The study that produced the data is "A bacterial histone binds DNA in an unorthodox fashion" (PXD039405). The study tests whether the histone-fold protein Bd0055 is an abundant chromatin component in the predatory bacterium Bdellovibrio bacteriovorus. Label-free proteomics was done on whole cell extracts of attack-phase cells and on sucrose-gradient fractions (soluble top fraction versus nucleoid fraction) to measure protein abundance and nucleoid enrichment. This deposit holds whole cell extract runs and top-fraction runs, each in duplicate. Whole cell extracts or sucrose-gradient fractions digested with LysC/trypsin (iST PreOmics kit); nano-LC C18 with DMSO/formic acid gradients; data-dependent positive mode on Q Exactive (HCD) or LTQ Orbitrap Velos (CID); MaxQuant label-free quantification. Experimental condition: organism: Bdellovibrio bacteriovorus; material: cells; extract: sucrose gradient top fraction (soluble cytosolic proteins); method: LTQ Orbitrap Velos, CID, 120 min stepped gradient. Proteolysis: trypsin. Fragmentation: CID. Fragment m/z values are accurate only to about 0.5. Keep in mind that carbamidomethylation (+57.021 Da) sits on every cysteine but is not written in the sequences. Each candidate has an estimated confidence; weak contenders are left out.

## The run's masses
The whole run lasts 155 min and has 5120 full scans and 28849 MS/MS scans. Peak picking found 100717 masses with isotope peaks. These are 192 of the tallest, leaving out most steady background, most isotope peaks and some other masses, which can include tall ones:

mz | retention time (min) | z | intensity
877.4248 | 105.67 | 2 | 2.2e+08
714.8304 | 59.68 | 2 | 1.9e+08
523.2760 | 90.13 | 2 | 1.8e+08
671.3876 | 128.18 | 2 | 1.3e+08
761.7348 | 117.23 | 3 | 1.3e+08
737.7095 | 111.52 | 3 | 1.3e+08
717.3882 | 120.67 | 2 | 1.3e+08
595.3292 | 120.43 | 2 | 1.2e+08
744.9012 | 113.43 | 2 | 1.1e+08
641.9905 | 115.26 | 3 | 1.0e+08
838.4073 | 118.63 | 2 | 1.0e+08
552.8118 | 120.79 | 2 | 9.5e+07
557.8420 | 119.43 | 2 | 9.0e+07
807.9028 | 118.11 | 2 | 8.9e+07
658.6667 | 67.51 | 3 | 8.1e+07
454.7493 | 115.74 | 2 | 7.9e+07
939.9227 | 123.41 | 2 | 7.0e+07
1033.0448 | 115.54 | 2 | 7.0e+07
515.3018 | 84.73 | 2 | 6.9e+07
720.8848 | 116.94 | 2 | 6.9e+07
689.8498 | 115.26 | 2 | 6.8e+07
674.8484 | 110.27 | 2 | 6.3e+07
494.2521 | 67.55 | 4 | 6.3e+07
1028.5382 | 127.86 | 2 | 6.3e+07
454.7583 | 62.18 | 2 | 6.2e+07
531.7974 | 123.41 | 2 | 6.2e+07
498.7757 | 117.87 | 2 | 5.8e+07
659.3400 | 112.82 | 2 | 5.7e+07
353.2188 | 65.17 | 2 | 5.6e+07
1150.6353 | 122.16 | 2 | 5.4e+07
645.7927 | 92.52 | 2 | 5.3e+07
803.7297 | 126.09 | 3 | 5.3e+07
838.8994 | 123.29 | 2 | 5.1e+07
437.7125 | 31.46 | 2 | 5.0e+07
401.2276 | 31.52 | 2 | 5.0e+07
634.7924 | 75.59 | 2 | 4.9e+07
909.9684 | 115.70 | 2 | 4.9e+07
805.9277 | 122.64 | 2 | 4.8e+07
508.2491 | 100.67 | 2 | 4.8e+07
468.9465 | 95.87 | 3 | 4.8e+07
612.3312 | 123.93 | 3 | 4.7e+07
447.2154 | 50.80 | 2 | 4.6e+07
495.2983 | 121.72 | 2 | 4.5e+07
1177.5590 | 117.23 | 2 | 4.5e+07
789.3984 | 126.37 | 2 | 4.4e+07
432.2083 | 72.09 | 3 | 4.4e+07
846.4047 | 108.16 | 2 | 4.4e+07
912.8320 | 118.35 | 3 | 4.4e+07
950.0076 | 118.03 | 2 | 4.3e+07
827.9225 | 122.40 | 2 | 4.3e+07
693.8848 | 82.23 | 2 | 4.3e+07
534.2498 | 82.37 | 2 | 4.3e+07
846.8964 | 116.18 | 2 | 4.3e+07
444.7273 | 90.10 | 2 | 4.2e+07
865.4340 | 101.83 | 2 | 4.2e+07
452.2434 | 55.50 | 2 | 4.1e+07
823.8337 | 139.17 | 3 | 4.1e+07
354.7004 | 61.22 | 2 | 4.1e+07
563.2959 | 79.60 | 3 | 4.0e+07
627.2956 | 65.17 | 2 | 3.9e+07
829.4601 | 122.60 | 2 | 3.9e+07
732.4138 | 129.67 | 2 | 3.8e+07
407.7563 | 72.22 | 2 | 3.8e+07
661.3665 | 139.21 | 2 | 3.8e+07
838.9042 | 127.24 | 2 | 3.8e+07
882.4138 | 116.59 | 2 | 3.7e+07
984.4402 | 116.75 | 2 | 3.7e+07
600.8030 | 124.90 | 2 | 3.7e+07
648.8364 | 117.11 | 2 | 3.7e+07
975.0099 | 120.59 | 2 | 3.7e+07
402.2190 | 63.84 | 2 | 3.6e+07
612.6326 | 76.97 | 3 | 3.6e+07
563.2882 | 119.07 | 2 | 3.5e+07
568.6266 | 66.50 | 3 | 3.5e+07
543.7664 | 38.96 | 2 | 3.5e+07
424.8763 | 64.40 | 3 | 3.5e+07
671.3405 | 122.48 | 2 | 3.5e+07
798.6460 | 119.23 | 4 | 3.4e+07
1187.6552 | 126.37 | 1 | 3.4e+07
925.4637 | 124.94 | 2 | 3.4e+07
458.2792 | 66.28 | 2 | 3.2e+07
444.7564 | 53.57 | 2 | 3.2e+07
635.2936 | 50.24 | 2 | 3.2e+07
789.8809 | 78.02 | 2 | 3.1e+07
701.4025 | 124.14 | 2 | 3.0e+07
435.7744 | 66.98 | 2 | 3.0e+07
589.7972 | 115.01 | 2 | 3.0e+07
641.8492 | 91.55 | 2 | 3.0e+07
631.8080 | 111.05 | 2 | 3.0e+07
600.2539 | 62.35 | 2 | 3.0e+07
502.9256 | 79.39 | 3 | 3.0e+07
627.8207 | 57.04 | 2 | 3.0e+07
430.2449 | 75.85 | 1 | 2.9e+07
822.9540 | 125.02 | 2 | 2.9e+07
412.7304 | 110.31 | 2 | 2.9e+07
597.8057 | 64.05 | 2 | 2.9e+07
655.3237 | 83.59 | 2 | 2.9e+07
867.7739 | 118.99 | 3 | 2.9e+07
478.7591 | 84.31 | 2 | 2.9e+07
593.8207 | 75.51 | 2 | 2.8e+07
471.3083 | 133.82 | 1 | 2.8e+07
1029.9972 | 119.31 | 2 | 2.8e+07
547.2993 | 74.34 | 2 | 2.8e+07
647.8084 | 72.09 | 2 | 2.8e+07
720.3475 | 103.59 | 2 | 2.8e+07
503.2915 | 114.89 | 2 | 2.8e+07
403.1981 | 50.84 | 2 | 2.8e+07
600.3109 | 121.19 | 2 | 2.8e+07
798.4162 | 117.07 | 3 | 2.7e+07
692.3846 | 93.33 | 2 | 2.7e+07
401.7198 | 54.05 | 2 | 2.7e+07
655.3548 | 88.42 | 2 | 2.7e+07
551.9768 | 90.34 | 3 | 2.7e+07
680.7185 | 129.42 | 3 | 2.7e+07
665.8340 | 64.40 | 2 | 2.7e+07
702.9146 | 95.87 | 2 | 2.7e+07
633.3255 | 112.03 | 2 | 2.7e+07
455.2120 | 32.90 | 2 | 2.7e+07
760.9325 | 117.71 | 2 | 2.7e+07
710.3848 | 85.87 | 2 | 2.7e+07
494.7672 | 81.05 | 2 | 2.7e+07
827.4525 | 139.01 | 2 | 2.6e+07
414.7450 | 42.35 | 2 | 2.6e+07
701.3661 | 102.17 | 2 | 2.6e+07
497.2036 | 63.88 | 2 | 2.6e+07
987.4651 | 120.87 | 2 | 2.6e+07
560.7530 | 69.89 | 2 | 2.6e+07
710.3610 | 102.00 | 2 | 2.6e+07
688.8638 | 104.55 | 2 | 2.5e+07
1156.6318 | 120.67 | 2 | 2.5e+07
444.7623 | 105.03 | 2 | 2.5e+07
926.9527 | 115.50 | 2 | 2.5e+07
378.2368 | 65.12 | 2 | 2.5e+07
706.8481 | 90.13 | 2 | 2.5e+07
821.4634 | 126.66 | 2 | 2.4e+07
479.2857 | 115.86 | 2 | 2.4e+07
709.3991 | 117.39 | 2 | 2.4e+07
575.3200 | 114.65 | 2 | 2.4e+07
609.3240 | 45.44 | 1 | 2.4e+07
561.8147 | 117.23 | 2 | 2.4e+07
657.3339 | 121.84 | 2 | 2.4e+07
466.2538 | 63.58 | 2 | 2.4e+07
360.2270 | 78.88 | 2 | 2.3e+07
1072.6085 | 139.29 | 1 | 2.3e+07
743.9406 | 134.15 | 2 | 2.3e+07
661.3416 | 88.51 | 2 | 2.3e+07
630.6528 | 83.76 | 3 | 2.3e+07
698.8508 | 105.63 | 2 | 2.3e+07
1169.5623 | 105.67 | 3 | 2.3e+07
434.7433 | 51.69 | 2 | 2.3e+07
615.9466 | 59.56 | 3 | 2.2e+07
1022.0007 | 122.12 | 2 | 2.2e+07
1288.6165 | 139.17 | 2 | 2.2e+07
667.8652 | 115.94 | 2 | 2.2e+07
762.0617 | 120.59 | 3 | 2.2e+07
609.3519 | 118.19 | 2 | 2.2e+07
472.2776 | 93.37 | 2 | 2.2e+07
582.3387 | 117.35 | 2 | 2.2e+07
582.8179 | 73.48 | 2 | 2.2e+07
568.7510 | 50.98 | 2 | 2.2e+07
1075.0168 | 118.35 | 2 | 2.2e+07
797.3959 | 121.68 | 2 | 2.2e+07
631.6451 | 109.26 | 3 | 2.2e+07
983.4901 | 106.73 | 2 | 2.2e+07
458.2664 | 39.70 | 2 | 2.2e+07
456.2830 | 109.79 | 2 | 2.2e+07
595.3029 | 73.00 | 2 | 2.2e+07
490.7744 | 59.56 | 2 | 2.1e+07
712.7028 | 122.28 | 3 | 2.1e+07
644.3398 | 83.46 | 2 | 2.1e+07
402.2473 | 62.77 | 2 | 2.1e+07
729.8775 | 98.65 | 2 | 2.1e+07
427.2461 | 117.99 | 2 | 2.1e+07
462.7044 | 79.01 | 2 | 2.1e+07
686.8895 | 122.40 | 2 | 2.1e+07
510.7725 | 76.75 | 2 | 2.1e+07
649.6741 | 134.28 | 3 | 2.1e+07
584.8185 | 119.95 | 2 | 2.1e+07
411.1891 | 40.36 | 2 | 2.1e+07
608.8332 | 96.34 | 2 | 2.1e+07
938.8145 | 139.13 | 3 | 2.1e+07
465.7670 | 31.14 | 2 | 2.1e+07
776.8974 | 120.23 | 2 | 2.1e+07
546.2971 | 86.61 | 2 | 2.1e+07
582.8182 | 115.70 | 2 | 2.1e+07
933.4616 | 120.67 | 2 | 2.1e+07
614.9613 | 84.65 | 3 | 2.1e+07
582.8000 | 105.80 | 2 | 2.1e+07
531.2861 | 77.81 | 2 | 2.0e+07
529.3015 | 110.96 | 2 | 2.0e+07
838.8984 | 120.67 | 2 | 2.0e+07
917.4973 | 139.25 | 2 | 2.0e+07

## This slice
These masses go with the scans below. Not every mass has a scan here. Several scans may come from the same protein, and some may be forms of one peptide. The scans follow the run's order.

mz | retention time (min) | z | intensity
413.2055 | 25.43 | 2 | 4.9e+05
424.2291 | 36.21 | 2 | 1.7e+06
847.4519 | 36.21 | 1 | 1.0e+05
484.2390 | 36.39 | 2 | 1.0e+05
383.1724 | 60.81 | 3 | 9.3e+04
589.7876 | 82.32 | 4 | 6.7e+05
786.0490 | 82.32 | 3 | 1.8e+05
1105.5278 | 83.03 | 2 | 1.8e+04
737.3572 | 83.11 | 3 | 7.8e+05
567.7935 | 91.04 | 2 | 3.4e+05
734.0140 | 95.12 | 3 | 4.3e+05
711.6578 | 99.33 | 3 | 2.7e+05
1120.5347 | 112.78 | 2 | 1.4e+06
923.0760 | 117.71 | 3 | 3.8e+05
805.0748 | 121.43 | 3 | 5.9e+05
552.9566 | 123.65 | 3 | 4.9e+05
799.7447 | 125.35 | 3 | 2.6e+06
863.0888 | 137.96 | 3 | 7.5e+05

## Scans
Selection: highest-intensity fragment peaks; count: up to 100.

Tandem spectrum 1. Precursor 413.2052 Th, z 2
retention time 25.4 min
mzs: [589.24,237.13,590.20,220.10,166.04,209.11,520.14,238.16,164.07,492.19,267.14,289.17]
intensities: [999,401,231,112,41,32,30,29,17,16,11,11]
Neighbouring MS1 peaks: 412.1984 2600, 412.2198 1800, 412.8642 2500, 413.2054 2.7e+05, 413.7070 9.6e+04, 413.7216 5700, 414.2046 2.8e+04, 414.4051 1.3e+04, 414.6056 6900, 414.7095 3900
Fragment assignments: {"589.24": "y5", "237.13": "b2", "520.14": "b5", "220.10": "b2-NH3", "209.11": "a2", "590.20": "y5 13C"}
Candidate: VHPGEMR
Estimated probability: 99%
From: Aminopeptidase N (pepN, Q6MK88)

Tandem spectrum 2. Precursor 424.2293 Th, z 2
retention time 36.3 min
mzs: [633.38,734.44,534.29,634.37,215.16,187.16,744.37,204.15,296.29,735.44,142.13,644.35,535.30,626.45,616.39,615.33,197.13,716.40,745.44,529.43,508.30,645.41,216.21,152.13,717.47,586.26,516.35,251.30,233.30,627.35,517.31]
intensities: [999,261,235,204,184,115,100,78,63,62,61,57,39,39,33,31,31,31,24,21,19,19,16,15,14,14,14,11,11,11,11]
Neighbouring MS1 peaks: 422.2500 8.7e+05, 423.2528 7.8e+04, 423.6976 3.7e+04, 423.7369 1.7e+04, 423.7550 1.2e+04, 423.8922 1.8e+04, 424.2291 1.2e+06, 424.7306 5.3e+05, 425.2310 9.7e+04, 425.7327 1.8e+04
Fragment assignments: {"204.15": "y2", "534.29": "y5", "633.38": "y6", "734.44": "y7", "215.16": "b2", "529.43": "b5", "644.35": "b6", "615.33": "y6-H2O", "716.40": "y7-H2O", "197.13": "b2-H2O", "296.29": "b3-H2O", "626.45": "b6-H2O", "187.16": "a2 or y2-NH3", "535.30": "y5 13C", "634.37": "y6 13C", "645.41": "b6 13C", "735.44": "y7 13C"}
Candidate: ITVNTDGK
Estimated probability: 99%
From: Aminopeptidase N (pepN, Q6MK88)

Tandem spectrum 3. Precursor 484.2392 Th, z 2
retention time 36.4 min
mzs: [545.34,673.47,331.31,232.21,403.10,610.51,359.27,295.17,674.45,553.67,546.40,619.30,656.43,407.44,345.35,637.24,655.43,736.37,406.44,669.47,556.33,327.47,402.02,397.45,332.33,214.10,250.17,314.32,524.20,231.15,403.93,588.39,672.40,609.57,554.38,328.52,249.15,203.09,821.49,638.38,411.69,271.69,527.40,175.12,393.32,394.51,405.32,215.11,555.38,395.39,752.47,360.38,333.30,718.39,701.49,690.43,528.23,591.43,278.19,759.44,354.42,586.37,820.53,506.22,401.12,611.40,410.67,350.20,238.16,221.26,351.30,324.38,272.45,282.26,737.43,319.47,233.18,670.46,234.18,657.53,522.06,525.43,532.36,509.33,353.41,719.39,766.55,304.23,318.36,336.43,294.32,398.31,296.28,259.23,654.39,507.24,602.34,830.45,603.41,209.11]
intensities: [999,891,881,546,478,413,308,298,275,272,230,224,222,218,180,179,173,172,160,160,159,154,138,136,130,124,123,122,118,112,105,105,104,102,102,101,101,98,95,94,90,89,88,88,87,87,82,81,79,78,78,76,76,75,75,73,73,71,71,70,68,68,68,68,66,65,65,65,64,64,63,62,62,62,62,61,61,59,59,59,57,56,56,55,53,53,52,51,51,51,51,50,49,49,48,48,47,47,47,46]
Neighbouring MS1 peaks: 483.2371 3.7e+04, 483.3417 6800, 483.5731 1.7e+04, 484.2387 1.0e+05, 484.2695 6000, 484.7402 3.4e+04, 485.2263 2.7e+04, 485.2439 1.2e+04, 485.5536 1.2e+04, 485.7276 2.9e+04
Fragment assignments: {"175.12": "y1", "232.21": "y2", "331.31": "y3", "545.34": "y5", "673.47": "y6", "820.53": "y7", "295.17": "b2", "524.20": "b4", "637.24": "b5", "736.37": "b6", "527.40": "y5-H2O", "655.43": "y6-H2O", "656.43": "y6-NH3", "506.22": "b4-H2O", "619.30": "b5-H2O", "718.39": "b6-H2O", "546.40": "y5 13C", "638.38": "b5 13C", "657.53": "y6-NH3 13C", "674.45": "y6 13C", "737.43": "b6 13C"}
Candidate: M[+15.9949]M[+15.9949]QTIVGR
Estimated probability: 99%
From: Aminopeptidase N (pepN, Q6MK88)

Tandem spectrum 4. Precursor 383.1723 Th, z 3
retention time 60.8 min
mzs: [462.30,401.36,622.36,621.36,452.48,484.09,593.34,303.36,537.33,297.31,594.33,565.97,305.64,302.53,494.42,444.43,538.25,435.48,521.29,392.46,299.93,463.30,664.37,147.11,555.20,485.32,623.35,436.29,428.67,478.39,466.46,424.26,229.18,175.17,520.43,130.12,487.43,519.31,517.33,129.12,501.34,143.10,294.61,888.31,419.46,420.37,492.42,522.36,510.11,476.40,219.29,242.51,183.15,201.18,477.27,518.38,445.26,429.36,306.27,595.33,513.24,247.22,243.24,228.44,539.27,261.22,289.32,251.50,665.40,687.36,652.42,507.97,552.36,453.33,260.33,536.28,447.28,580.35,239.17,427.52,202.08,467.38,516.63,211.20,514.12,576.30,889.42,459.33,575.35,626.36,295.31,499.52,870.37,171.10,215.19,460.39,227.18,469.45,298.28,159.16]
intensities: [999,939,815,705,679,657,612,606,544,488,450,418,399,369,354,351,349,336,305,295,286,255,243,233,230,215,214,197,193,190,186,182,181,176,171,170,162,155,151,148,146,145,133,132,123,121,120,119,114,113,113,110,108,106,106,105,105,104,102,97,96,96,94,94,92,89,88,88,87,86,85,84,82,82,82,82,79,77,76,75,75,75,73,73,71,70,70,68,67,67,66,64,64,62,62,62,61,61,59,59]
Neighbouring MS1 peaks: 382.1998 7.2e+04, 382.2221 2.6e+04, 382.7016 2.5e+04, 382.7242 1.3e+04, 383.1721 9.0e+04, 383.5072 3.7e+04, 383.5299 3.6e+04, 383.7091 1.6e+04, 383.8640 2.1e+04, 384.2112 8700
Fragment assignments: {"147.11": "y1", "260.33": "y2", "462.30": "y4", "593.34": "y5", "297.31": "y5++", "664.37": "y6", "494.42": "y8++", "484.09": "b3", "555.20": "b4", "888.31": "b7", "501.34": "b8++", "129.12": "y1-H2O", "130.12": "y1-NH3", "576.30": "y5-NH3", "870.37": "b7-H2O", "401.36": "y7++ or b6++", "159.16": "imm(W)", "463.30": "y4 13C", "665.40": "y6 13C", "889.42": "b7 13C"}
Candidate: CWHAMDSLK
Estimated probability: 99%
From: Aminopeptidase N (pepN, Q6MK88)

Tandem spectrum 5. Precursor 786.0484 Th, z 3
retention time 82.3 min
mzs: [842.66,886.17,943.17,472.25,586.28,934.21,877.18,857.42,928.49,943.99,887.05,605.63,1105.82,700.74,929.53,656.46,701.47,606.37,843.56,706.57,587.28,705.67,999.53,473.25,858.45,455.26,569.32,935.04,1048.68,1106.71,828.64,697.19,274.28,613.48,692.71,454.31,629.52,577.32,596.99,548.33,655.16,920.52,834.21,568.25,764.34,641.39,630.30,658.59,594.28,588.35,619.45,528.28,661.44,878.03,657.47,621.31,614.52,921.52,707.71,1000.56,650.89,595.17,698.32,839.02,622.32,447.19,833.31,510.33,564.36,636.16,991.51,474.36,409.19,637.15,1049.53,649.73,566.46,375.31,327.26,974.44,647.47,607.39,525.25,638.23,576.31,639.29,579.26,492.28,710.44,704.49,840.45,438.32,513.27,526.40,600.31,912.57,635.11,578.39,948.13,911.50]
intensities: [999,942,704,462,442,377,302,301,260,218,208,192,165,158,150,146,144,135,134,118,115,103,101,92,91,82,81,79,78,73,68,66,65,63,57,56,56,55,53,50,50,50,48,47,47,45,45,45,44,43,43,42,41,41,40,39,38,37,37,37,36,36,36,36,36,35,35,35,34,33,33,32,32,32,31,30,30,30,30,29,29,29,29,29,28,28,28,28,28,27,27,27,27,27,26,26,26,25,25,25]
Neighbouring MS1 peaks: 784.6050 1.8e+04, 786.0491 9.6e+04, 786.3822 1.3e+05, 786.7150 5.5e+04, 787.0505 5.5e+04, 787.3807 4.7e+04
Fragment assignments: {"472.25": "y4", "586.28": "y5", "857.42": "y8", "928.49": "y9", "999.53": "y10", "974.44": "y19++", "409.19": "b3", "594.28": "b5", "764.34": "b7", "605.63": "b11++", "842.66": "b16++", "886.17": "b17++", "943.17": "b18++", "991.51": "b19++", "1105.82": "b21++", "455.26": "y4-NH3", "569.32": "y5-NH3", "576.31": "b5-H2O", "877.18": "b17-H2O++", "934.21": "b18-H2O++", "473.25": "y4 13C", "587.28": "y5 13C", "858.45": "y8 13C", "929.53": "y9 13C", "1000.56": "y10 13C"}
Candidate: RHDGQAVTTEDFAAAISNPNNK
Estimated probability: 99%
From: Aminopeptidase N (pepN, Q6MK88)

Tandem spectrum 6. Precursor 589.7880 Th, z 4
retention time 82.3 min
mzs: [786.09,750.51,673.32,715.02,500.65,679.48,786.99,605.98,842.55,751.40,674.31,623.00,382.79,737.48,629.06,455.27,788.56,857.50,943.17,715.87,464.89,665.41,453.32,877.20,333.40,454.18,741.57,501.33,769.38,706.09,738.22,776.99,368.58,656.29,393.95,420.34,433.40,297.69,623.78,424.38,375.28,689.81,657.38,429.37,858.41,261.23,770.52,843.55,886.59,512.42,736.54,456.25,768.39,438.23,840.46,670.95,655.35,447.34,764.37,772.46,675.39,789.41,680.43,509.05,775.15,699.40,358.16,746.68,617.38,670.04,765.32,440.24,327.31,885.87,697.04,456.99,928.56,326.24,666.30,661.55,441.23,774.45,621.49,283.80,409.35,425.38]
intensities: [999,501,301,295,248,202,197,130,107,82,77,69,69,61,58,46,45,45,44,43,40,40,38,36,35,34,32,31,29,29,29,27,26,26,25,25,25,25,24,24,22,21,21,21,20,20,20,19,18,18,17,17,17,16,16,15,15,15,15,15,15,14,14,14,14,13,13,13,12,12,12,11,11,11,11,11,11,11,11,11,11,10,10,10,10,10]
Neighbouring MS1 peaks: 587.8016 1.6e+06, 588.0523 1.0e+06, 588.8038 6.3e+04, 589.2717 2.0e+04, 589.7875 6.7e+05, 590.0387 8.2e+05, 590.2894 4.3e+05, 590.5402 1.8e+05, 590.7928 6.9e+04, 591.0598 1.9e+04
Same neutral mass as scan 5, in a different charge state and at about the same time. Recurring here: that scan's b11++, b16++, b18++ and y8.
Fragment assignments: {"375.28": "y3", "673.32": "y6", "857.50": "y8", "665.41": "b6", "605.98": "b11++", "679.48": "b12++", "715.02": "b13++", "750.51": "b14++", "786.09": "b15++", "842.55": "b16++", "943.17": "b18++", "455.27": "y4-NH3", "656.29": "y6-NH3", "769.38": "y7-NH3", "500.65": "b14+++ or y10++", "456.25": "y4-NH3 13C", "666.30": "b6 13C", "674.31": "y6 13C", "858.41": "y8 13C"}
Candidate: RHDGQAVTTEDFAAAISNPNNK
Estimated probability: 99%
From: Aminopeptidase N (pepN, Q6MK88)

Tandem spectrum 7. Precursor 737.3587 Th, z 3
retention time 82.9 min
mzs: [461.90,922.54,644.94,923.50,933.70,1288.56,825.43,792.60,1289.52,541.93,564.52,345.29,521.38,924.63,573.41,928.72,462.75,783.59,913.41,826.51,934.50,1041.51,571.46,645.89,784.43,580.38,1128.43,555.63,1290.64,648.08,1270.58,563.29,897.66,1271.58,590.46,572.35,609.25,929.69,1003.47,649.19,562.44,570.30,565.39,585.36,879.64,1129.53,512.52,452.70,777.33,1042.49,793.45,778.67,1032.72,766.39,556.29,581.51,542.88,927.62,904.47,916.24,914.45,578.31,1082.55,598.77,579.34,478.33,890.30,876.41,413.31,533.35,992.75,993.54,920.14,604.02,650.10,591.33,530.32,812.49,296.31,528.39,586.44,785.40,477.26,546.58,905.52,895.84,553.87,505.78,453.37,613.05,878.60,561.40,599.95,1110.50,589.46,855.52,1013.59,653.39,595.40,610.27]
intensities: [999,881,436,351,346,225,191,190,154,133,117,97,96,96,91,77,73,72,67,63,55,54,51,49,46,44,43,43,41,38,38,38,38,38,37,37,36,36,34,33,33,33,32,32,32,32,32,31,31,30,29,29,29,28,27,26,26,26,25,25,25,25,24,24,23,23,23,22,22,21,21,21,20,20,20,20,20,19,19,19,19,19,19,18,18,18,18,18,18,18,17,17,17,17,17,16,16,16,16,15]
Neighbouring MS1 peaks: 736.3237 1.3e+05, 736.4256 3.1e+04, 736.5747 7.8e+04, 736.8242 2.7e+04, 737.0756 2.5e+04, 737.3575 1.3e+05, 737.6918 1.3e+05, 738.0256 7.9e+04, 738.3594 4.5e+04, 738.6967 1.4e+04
Fragment assignments: {"345.29": "y3", "825.43": "y8", "922.54": "y9", "461.90": "y9++", "1082.55": "y10", "541.93": "y10++", "585.36": "y11++", "570.30": "b5", "913.41": "b8", "1041.51": "b9", "521.38": "b9++", "564.52": "b10++", "1288.56": "b11", "644.94": "b11++", "792.60": "b14++", "933.70": "b17++", "904.47": "y9-H2O", "766.39": "b7-H2O", "1270.58": "b11-H2O", "826.51": "y8 13C", "905.52": "y9-H2O 13C", "914.45": "b8 13C", "923.50": "y9 13C", "1042.49": "b9 13C", "1289.52": "b11 13C"}
Candidate: GEFHVTLEQSCPPTPGQPTK
Estimated probability: 99%
From: Aminopeptidase N (pepN, Q6MK88)

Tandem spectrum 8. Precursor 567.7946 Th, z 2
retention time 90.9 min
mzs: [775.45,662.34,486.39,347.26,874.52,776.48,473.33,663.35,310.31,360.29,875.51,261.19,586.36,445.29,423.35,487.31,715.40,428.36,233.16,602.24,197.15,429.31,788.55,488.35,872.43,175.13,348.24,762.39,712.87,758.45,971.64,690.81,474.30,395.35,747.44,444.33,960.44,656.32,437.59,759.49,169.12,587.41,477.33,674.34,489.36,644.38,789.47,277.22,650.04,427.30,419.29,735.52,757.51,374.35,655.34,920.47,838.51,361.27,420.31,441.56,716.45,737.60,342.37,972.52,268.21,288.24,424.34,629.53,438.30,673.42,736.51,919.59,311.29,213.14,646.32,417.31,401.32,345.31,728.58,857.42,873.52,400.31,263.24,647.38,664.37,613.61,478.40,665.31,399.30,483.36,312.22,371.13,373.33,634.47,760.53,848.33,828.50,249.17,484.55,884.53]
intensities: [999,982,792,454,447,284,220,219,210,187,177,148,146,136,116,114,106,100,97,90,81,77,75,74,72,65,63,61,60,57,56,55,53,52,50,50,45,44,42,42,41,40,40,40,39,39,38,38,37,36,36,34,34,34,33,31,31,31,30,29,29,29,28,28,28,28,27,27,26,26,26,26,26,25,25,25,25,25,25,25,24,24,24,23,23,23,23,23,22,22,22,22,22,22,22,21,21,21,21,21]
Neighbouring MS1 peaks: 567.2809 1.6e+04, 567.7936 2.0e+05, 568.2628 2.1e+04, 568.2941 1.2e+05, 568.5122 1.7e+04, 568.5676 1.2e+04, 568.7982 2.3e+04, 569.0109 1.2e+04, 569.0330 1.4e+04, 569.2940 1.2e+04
Fragment assignments: {"175.13": "y1", "347.26": "y3", "662.34": "y6", "775.45": "y7", "874.52": "y8", "971.64": "y9", "486.39": "y9++", "261.19": "b2", "360.29": "b3", "473.33": "b4", "586.36": "b5", "673.42": "b6", "788.55": "b7", "960.44": "b9", "644.38": "y6-H2O", "758.45": "y7-NH3", "828.50": "b8-NH3", "233.16": "a2", "445.29": "a4", "361.27": "b3 13C", "474.30": "b4 13C", "587.41": "b5 13C", "663.35": "y6 13C", "776.48": "y7 13C", "789.47": "b7 13C", "875.51": "y8 13C", "972.52": "y9 13C"}
Candidate: YPVLLSN[+0.9840]GDR
Estimated probability: 98%
From: Aminopeptidase N (pepN, Q6MK88)

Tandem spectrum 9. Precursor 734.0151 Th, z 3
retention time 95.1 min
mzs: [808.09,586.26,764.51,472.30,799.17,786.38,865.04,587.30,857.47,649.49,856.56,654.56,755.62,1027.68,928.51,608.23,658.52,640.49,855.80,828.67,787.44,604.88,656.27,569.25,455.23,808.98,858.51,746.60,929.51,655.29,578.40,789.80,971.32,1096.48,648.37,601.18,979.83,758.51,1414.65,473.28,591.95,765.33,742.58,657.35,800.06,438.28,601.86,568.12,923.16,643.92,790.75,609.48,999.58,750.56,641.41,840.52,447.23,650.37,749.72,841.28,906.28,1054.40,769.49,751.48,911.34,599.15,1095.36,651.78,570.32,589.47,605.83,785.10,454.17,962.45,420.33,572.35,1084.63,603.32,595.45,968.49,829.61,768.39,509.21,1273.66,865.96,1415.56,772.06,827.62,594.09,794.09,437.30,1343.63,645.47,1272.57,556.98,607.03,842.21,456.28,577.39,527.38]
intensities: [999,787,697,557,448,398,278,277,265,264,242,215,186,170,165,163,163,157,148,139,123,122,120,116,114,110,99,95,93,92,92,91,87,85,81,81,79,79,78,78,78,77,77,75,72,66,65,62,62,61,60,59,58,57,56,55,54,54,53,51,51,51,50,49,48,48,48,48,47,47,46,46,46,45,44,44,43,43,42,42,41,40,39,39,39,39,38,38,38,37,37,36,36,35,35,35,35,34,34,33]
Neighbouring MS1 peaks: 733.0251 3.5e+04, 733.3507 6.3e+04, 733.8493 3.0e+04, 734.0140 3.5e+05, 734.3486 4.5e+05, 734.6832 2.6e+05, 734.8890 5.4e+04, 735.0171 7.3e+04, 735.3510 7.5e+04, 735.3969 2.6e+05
Relative to scan 6, the neutral mass is about 156.10 Da lighter. Recurring here: that scan's y8. Shifted by that mass, divided by the ion's charge: scan 6's b6 to 509.21 (b5 here), b12++ to 601.18 (b11++ here), b16++ to 764.51 (b15++ here), b18++ to 865.04 (b17++ here).
Fragment assignments: {"472.30": "y4", "586.26": "y5", "786.38": "y7", "857.47": "y8", "928.51": "y9", "999.58": "y10", "746.60": "y14++", "438.28": "b4", "509.21": "b5", "608.23": "b6", "1054.40": "b10", "601.18": "b11++", "1272.57": "b12", "1343.63": "b13", "1414.65": "b14", "764.51": "b15++", "808.09": "b16++", "865.04": "b17++", "1027.68": "b20++", "455.23": "y4-NH3", "569.25": "y5-NH3", "655.29": "y6-H2O", "656.27": "y6-NH3", "768.39": "y7-H2O", "855.80": "b17-H2O++", "456.28": "y4-NH3 13C", "473.28": "y4 13C", "570.32": "y5-NH3 13C", "587.30": "y5 13C", "787.44": "y7 13C", "858.51": "y8 13C", "929.51": "y9 13C", "1415.56": "b14 13C"}
Candidate: HDGQAVTTEDFAAAISNPNNK
Estimated probability: 99%
From: Aminopeptidase N (pepN, Q6MK88)

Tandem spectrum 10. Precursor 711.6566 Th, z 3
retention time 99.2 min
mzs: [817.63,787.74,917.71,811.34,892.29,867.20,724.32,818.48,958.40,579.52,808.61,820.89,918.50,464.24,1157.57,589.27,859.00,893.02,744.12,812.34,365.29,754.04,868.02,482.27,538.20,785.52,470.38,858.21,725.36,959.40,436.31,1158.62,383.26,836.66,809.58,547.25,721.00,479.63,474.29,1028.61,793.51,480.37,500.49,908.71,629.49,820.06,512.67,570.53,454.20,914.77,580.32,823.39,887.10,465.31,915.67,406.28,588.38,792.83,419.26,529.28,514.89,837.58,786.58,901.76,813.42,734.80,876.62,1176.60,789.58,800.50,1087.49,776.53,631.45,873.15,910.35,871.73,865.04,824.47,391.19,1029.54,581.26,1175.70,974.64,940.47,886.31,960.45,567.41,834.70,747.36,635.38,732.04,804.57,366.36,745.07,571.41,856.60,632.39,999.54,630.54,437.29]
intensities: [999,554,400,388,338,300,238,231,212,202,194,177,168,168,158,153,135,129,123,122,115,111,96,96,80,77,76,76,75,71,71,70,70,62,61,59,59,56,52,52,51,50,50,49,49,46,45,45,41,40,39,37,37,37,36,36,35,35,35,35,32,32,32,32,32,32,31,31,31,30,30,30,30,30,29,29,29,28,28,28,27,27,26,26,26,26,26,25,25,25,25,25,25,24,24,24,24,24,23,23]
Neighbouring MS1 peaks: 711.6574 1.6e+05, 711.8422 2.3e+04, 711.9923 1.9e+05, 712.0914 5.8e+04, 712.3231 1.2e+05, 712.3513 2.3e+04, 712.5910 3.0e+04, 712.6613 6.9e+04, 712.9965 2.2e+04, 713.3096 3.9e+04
Fragment assignments: {"391.19": "y3", "538.20": "y4", "724.32": "y6", "811.34": "y7", "958.40": "y8", "1087.49": "y9", "744.12": "y12++", "817.63": "y13++", "867.20": "y14++", "917.71": "y15++", "482.27": "b5-H2O", "1157.57": "b10-H2O", "579.52": "b10-H2O++", "725.36": "y6 13C", "812.34": "y7 13C", "959.40": "y8 13C", "1158.62": "b10-H2O 13C"}
Candidate: EGLTVFRDQEFSADM[+15.9949]TDR
Estimated probability: 99%
From: Aminopeptidase N (pepN, Q6MK88)

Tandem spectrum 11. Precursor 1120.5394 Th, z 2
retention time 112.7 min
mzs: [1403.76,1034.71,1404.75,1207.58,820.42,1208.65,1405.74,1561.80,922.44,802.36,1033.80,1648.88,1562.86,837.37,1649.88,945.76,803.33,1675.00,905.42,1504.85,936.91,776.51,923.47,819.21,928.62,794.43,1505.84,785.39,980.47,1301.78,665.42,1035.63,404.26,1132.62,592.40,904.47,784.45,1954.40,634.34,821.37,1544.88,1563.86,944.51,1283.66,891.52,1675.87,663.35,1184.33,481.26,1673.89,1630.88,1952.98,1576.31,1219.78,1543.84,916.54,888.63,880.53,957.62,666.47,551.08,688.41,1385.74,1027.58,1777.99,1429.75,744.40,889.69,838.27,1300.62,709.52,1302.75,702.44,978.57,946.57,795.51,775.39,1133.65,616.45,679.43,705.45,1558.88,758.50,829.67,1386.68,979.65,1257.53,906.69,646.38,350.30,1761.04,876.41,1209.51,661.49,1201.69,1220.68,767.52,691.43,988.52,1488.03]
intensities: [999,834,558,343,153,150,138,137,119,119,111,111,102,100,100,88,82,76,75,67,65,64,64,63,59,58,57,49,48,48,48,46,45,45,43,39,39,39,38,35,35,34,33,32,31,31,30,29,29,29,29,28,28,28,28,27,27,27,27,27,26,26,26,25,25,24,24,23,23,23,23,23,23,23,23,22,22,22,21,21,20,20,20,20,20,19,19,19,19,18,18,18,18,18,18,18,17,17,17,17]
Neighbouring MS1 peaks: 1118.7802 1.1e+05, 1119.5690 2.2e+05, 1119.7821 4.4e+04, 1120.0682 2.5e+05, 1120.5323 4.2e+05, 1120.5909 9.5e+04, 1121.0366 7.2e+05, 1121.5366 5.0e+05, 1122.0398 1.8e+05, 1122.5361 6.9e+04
Fragment assignments: {"404.26": "y4", "665.42": "y6", "794.43": "y7", "922.44": "y8", "1207.58": "y11", "1403.76": "y13", "702.44": "y13++", "1504.85": "y14", "1561.80": "y15", "1648.88": "y16", "945.76": "y18++", "1027.58": "y19++", "592.40": "b4", "679.43": "b5", "837.37": "b7", "1132.62": "b10", "904.47": "y8-H2O", "905.42": "y8-NH3", "1385.74": "y13-H2O", "1543.84": "y15-H2O", "1544.88": "y15-NH3", "1630.88": "y16-H2O", "820.42": "b7-NH3", "916.54": "b8-H2O", "1201.69": "b11-H2O", "1300.62": "b12-H2O", "1429.75": "b13-NH3", "666.47": "y6 13C", "795.51": "y7 13C", "821.37": "b7-NH3 13C", "838.27": "b7 13C", "923.47": "y8 13C", "1133.65": "b10 13C", "1208.65": "y11 13C", "1404.75": "y13 13C", "1505.84": "y14 13C", "1562.86": "y15 13C", "1649.88": "y16 13C"}
Candidate: WYNQSGTPVVSVQENFDAAK
Estimated probability: 99%
From: Aminopeptidase N (pepN, Q6MK88)

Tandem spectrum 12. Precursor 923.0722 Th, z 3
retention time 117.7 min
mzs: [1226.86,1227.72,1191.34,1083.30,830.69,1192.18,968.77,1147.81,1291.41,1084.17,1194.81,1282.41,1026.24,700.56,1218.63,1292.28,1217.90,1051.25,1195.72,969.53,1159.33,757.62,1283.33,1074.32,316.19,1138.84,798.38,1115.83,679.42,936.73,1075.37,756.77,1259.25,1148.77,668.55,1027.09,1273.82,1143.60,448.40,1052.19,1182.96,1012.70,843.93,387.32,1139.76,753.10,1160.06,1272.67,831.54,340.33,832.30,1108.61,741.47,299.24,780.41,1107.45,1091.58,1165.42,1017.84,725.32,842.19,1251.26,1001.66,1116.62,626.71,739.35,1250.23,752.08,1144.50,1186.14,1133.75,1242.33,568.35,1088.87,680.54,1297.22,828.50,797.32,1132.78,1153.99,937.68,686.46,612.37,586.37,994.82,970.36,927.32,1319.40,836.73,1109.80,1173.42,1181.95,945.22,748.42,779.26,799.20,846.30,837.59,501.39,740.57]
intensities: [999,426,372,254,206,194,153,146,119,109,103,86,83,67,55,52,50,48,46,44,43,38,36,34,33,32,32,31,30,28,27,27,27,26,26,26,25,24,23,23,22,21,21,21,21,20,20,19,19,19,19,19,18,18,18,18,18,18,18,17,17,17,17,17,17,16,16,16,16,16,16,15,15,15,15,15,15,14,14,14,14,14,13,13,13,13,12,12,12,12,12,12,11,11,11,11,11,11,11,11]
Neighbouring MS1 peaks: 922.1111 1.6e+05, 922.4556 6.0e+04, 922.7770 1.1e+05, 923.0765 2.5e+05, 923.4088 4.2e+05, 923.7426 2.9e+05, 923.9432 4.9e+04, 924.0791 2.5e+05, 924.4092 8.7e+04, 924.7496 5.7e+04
Fragment assignments: {"679.42": "y5", "448.40": "y7++", "700.56": "y11++", "756.77": "y12++", "830.69": "y13++", "968.77": "y15++", "1026.24": "y16++", "1083.30": "y17++", "1147.81": "y18++", "1191.34": "y19++", "1226.86": "y20++", "1291.41": "y21++", "316.19": "b2", "387.32": "b3", "1282.41": "y21-H2O++ or y21-NH3++", "680.54": "y5 13C"}
Candidate: WEASENDLYFLM[+15.9949]QNDTDSFNRR
Estimated probability: 99%
From: Aminopeptidase N (pepN, Q6MK88)

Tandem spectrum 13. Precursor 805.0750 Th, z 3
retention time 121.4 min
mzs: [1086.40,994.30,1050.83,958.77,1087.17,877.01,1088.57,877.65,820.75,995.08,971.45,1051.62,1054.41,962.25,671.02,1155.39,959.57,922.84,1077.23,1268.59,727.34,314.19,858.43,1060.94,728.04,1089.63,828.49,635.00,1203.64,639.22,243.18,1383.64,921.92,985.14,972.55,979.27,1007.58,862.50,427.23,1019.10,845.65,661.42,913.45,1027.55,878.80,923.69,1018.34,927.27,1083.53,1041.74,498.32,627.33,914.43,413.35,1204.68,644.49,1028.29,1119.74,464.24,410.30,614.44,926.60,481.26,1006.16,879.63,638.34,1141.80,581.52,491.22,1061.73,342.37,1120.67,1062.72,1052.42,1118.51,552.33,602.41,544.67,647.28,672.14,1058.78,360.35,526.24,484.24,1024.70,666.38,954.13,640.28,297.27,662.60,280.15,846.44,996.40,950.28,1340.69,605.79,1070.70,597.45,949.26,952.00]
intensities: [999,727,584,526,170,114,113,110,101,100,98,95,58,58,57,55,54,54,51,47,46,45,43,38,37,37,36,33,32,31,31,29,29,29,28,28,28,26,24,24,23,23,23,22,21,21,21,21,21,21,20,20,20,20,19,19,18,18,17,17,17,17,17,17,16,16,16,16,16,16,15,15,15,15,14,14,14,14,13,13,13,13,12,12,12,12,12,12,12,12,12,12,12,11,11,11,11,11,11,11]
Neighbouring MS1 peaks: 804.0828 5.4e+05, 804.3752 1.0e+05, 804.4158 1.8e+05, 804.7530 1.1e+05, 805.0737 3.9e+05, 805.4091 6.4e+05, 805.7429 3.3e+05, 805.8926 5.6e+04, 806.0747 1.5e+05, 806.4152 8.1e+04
Fragment assignments: {"862.50": "y7", "1088.57": "y9", "1203.64": "y10", "671.02": "y11++", "727.34": "y12++", "820.75": "y14++", "877.01": "y15++", "958.77": "y16++", "994.30": "y17++", "1050.83": "y18++", "1086.40": "y19++", "314.19": "b3", "427.23": "b4", "498.32": "b5", "661.42": "b6", "971.45": "b17++", "1027.55": "b18++", "828.49": "b8-NH3", "662.60": "b6 13C", "1089.63": "y9 13C", "1204.68": "y10 13C"}
Candidate: NQALAYLADLHDPEIM[+15.9949]EIVNK
Estimated probability: 99%
From: Aminopeptidase N (pepN, Q6MK88)

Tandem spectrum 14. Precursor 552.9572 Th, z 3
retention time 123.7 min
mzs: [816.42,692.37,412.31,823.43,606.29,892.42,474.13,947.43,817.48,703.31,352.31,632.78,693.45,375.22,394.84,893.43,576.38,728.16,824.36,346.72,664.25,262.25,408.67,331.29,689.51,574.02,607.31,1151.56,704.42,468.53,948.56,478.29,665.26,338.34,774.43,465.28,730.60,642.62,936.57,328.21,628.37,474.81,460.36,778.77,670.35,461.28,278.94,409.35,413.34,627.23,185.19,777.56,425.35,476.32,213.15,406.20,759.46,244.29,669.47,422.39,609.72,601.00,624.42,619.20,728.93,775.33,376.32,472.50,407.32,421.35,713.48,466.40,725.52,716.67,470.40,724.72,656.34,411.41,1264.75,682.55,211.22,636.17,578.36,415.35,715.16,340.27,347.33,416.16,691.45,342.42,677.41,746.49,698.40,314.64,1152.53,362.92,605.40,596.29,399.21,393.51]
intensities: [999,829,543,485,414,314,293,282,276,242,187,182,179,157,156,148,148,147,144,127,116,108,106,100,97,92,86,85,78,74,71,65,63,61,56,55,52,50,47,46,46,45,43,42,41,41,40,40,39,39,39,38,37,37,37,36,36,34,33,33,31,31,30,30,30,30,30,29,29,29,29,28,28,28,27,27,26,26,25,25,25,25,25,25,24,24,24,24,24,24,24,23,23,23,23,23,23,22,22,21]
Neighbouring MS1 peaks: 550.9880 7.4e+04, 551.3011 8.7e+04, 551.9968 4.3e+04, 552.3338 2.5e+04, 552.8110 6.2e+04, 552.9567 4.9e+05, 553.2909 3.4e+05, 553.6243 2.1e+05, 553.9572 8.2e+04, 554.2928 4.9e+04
Fragment assignments: {"262.25": "y2", "375.22": "y3", "692.37": "y6", "346.72": "y6++", "823.43": "y7", "412.31": "y7++", "936.57": "y8", "574.02": "y10++", "624.42": "b5", "698.40": "b12++", "606.29": "b5-H2O", "703.31": "b6-H2O", "816.42": "b7-H2O", "408.67": "b7-H2O++", "947.43": "b8-H2O", "474.13": "b8-H2O++", "1151.56": "b10-H2O", "576.38": "b10-H2O++", "632.78": "b11-H2O++", "689.51": "b12-H2O++", "376.32": "y3 13C", "607.31": "b5-H2O 13C", "693.45": "y6 13C", "704.42": "b6-H2O 13C", "817.48": "b7-H2O 13C", "824.36": "y7 13C", "948.56": "b8-H2O 13C", "1152.53": "b10-H2O 13C"}
Candidate: EPFHIPLMM[+15.9949]GLLDK
Estimated probability: 98%
From: Aminopeptidase N (pepN, Q6MK88)

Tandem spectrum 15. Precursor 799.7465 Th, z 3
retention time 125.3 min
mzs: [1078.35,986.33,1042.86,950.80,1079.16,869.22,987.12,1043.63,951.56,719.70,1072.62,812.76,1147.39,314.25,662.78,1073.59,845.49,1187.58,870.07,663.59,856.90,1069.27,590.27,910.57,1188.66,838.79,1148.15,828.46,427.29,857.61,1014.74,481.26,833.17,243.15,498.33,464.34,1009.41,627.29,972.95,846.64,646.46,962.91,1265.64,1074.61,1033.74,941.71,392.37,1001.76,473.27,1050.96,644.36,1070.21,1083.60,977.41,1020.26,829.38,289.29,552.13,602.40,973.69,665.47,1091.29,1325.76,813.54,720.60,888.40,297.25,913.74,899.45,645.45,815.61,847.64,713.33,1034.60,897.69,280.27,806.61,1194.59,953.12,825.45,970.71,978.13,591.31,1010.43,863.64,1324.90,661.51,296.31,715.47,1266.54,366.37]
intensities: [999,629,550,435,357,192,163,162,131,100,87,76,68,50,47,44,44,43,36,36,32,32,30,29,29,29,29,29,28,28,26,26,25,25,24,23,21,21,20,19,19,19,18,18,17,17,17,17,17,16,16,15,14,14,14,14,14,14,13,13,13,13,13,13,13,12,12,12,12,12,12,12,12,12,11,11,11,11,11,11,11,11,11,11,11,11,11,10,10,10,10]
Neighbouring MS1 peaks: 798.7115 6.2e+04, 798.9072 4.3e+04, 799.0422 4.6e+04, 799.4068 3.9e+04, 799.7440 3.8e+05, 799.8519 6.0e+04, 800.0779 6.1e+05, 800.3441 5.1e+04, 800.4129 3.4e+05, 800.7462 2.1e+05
Compared with scan 13, this peptide measures about 15.99 Da lighter. The peaks in common include scan 13's b3, b4 and b5. Moved by the same mass, divided by the ion's charge: scan 13's y9 to 1072.62, y10 to 1187.58, y11++ to 662.78, y12++ to 719.70, y15++ to 869.22.
Fragment assignments: {"1072.62": "y9", "1187.58": "y10", "662.78": "y11++", "719.70": "y12++", "869.22": "y15++", "950.80": "y16++", "986.33": "y17++", "1042.86": "y18++", "1078.35": "y19++", "314.25": "b3", "427.29": "b4", "498.33": "b5", "845.49": "b8", "833.17": "b15++", "481.26": "b5-NH3", "846.64": "b8 13C", "1188.66": "y10 13C"}
Candidate: NQALAYLADLHDPEIMEIVNK
Estimated probability: 99%
From: Aminopeptidase N (pepN, Q6MK88)

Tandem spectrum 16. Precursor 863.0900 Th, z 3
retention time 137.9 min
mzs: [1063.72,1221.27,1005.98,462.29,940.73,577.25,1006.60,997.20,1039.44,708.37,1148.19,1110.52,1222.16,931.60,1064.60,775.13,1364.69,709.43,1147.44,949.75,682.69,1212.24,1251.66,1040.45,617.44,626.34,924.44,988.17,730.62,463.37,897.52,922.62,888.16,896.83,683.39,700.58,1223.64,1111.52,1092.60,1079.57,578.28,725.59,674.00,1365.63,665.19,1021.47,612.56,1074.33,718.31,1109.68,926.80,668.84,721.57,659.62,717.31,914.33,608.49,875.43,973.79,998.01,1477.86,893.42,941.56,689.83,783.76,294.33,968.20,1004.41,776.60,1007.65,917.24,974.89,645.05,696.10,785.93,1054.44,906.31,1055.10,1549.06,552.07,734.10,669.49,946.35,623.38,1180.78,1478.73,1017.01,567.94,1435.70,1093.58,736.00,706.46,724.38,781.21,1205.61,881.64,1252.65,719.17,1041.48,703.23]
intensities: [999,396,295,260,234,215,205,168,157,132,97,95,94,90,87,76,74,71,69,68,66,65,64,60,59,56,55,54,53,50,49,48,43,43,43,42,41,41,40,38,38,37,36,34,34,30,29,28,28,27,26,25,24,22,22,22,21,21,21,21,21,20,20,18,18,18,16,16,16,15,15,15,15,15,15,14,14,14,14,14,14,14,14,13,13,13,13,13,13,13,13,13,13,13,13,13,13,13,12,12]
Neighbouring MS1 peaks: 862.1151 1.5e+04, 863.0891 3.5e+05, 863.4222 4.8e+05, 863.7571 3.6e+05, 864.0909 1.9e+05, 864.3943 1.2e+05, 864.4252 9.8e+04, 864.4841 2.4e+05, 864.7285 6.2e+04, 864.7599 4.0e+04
Fragment assignments: {"462.29": "y4", "577.25": "y5", "708.37": "y6", "924.44": "y8", "1039.44": "y9", "1110.52": "y10", "1223.64": "y11", "668.84": "y12++", "1079.57": "b9", "1251.66": "b11", "626.34": "b11++", "1364.69": "b12", "1477.86": "b13", "775.13": "b14++", "940.73": "b17++", "1005.98": "b18++", "1063.72": "b19++", "1221.27": "b22++", "1021.47": "y9-H2O", "931.60": "b17-H2O++", "997.20": "b18-H2O++", "463.37": "y4 13C", "578.28": "y5 13C", "709.43": "y6 13C", "1040.45": "y9 13C", "1111.52": "y10 13C", "1252.65": "b11 13C", "1365.63": "b12 13C", "1478.73": "b13 13C"}
Candidate: VDDRFITTMTAILADESMDPAFK
Estimated probability: 99%
From: Aminopeptidase N (pepN, Q6MK88)

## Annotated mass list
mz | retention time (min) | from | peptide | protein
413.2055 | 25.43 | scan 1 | VHPGEMR | pepN
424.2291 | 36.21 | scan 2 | ITVNTDGK | pepN
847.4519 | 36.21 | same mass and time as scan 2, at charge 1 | ITVNTDGK | pepN
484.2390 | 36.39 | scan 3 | M[+15.9949]M[+15.9949]QTIVGR | pepN
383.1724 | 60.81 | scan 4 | CWHAMDSLK | pepN
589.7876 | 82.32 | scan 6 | RHDGQAVTTEDFAAAISNPNNK | pepN
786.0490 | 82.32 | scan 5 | RHDGQAVTTEDFAAAISNPNNK | pepN
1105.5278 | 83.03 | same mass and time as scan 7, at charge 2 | GEFHVTLEQSCPPTPGQPTK | pepN
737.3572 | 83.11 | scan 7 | GEFHVTLEQSCPPTPGQPTK | pepN
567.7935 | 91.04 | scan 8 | YPVLLSN[+0.9840]GDR | pepN
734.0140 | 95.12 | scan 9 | HDGQAVTTEDFAAAISNPNNK | pepN
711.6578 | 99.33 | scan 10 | EGLTVFRDQEFSADM[+15.9949]TDR | pepN
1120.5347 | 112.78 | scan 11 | WYNQSGTPVVSVQENFDAAK | pepN
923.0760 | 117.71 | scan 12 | WEASENDLYFLM[+15.9949]QNDTDSFNRR | pepN
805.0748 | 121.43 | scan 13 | NQALAYLADLHDPEIM[+15.9949]EIVNK | pepN
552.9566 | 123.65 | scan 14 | EPFHIPLMM[+15.9949]GLLDK | pepN
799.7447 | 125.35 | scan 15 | NQALAYLADLHDPEIMEIVNK | pepN
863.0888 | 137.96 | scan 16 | VDDRFITTMTAILADESMDPAFK | pepN

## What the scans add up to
- Scans 1, 2, 3, 4, 5, 6, 7, 8, 9, 10, 11, 12, 13, 14, 15 and 16: 14 peptides of Aminopeptidase N (pepN, Q6MK88). These scans cover residues 43-49, 150-159, 221-229, 318-335, 388-395, 408-429, 437-490, 502-509, 546-567, 593-615 and 685-705 of its 873 residues.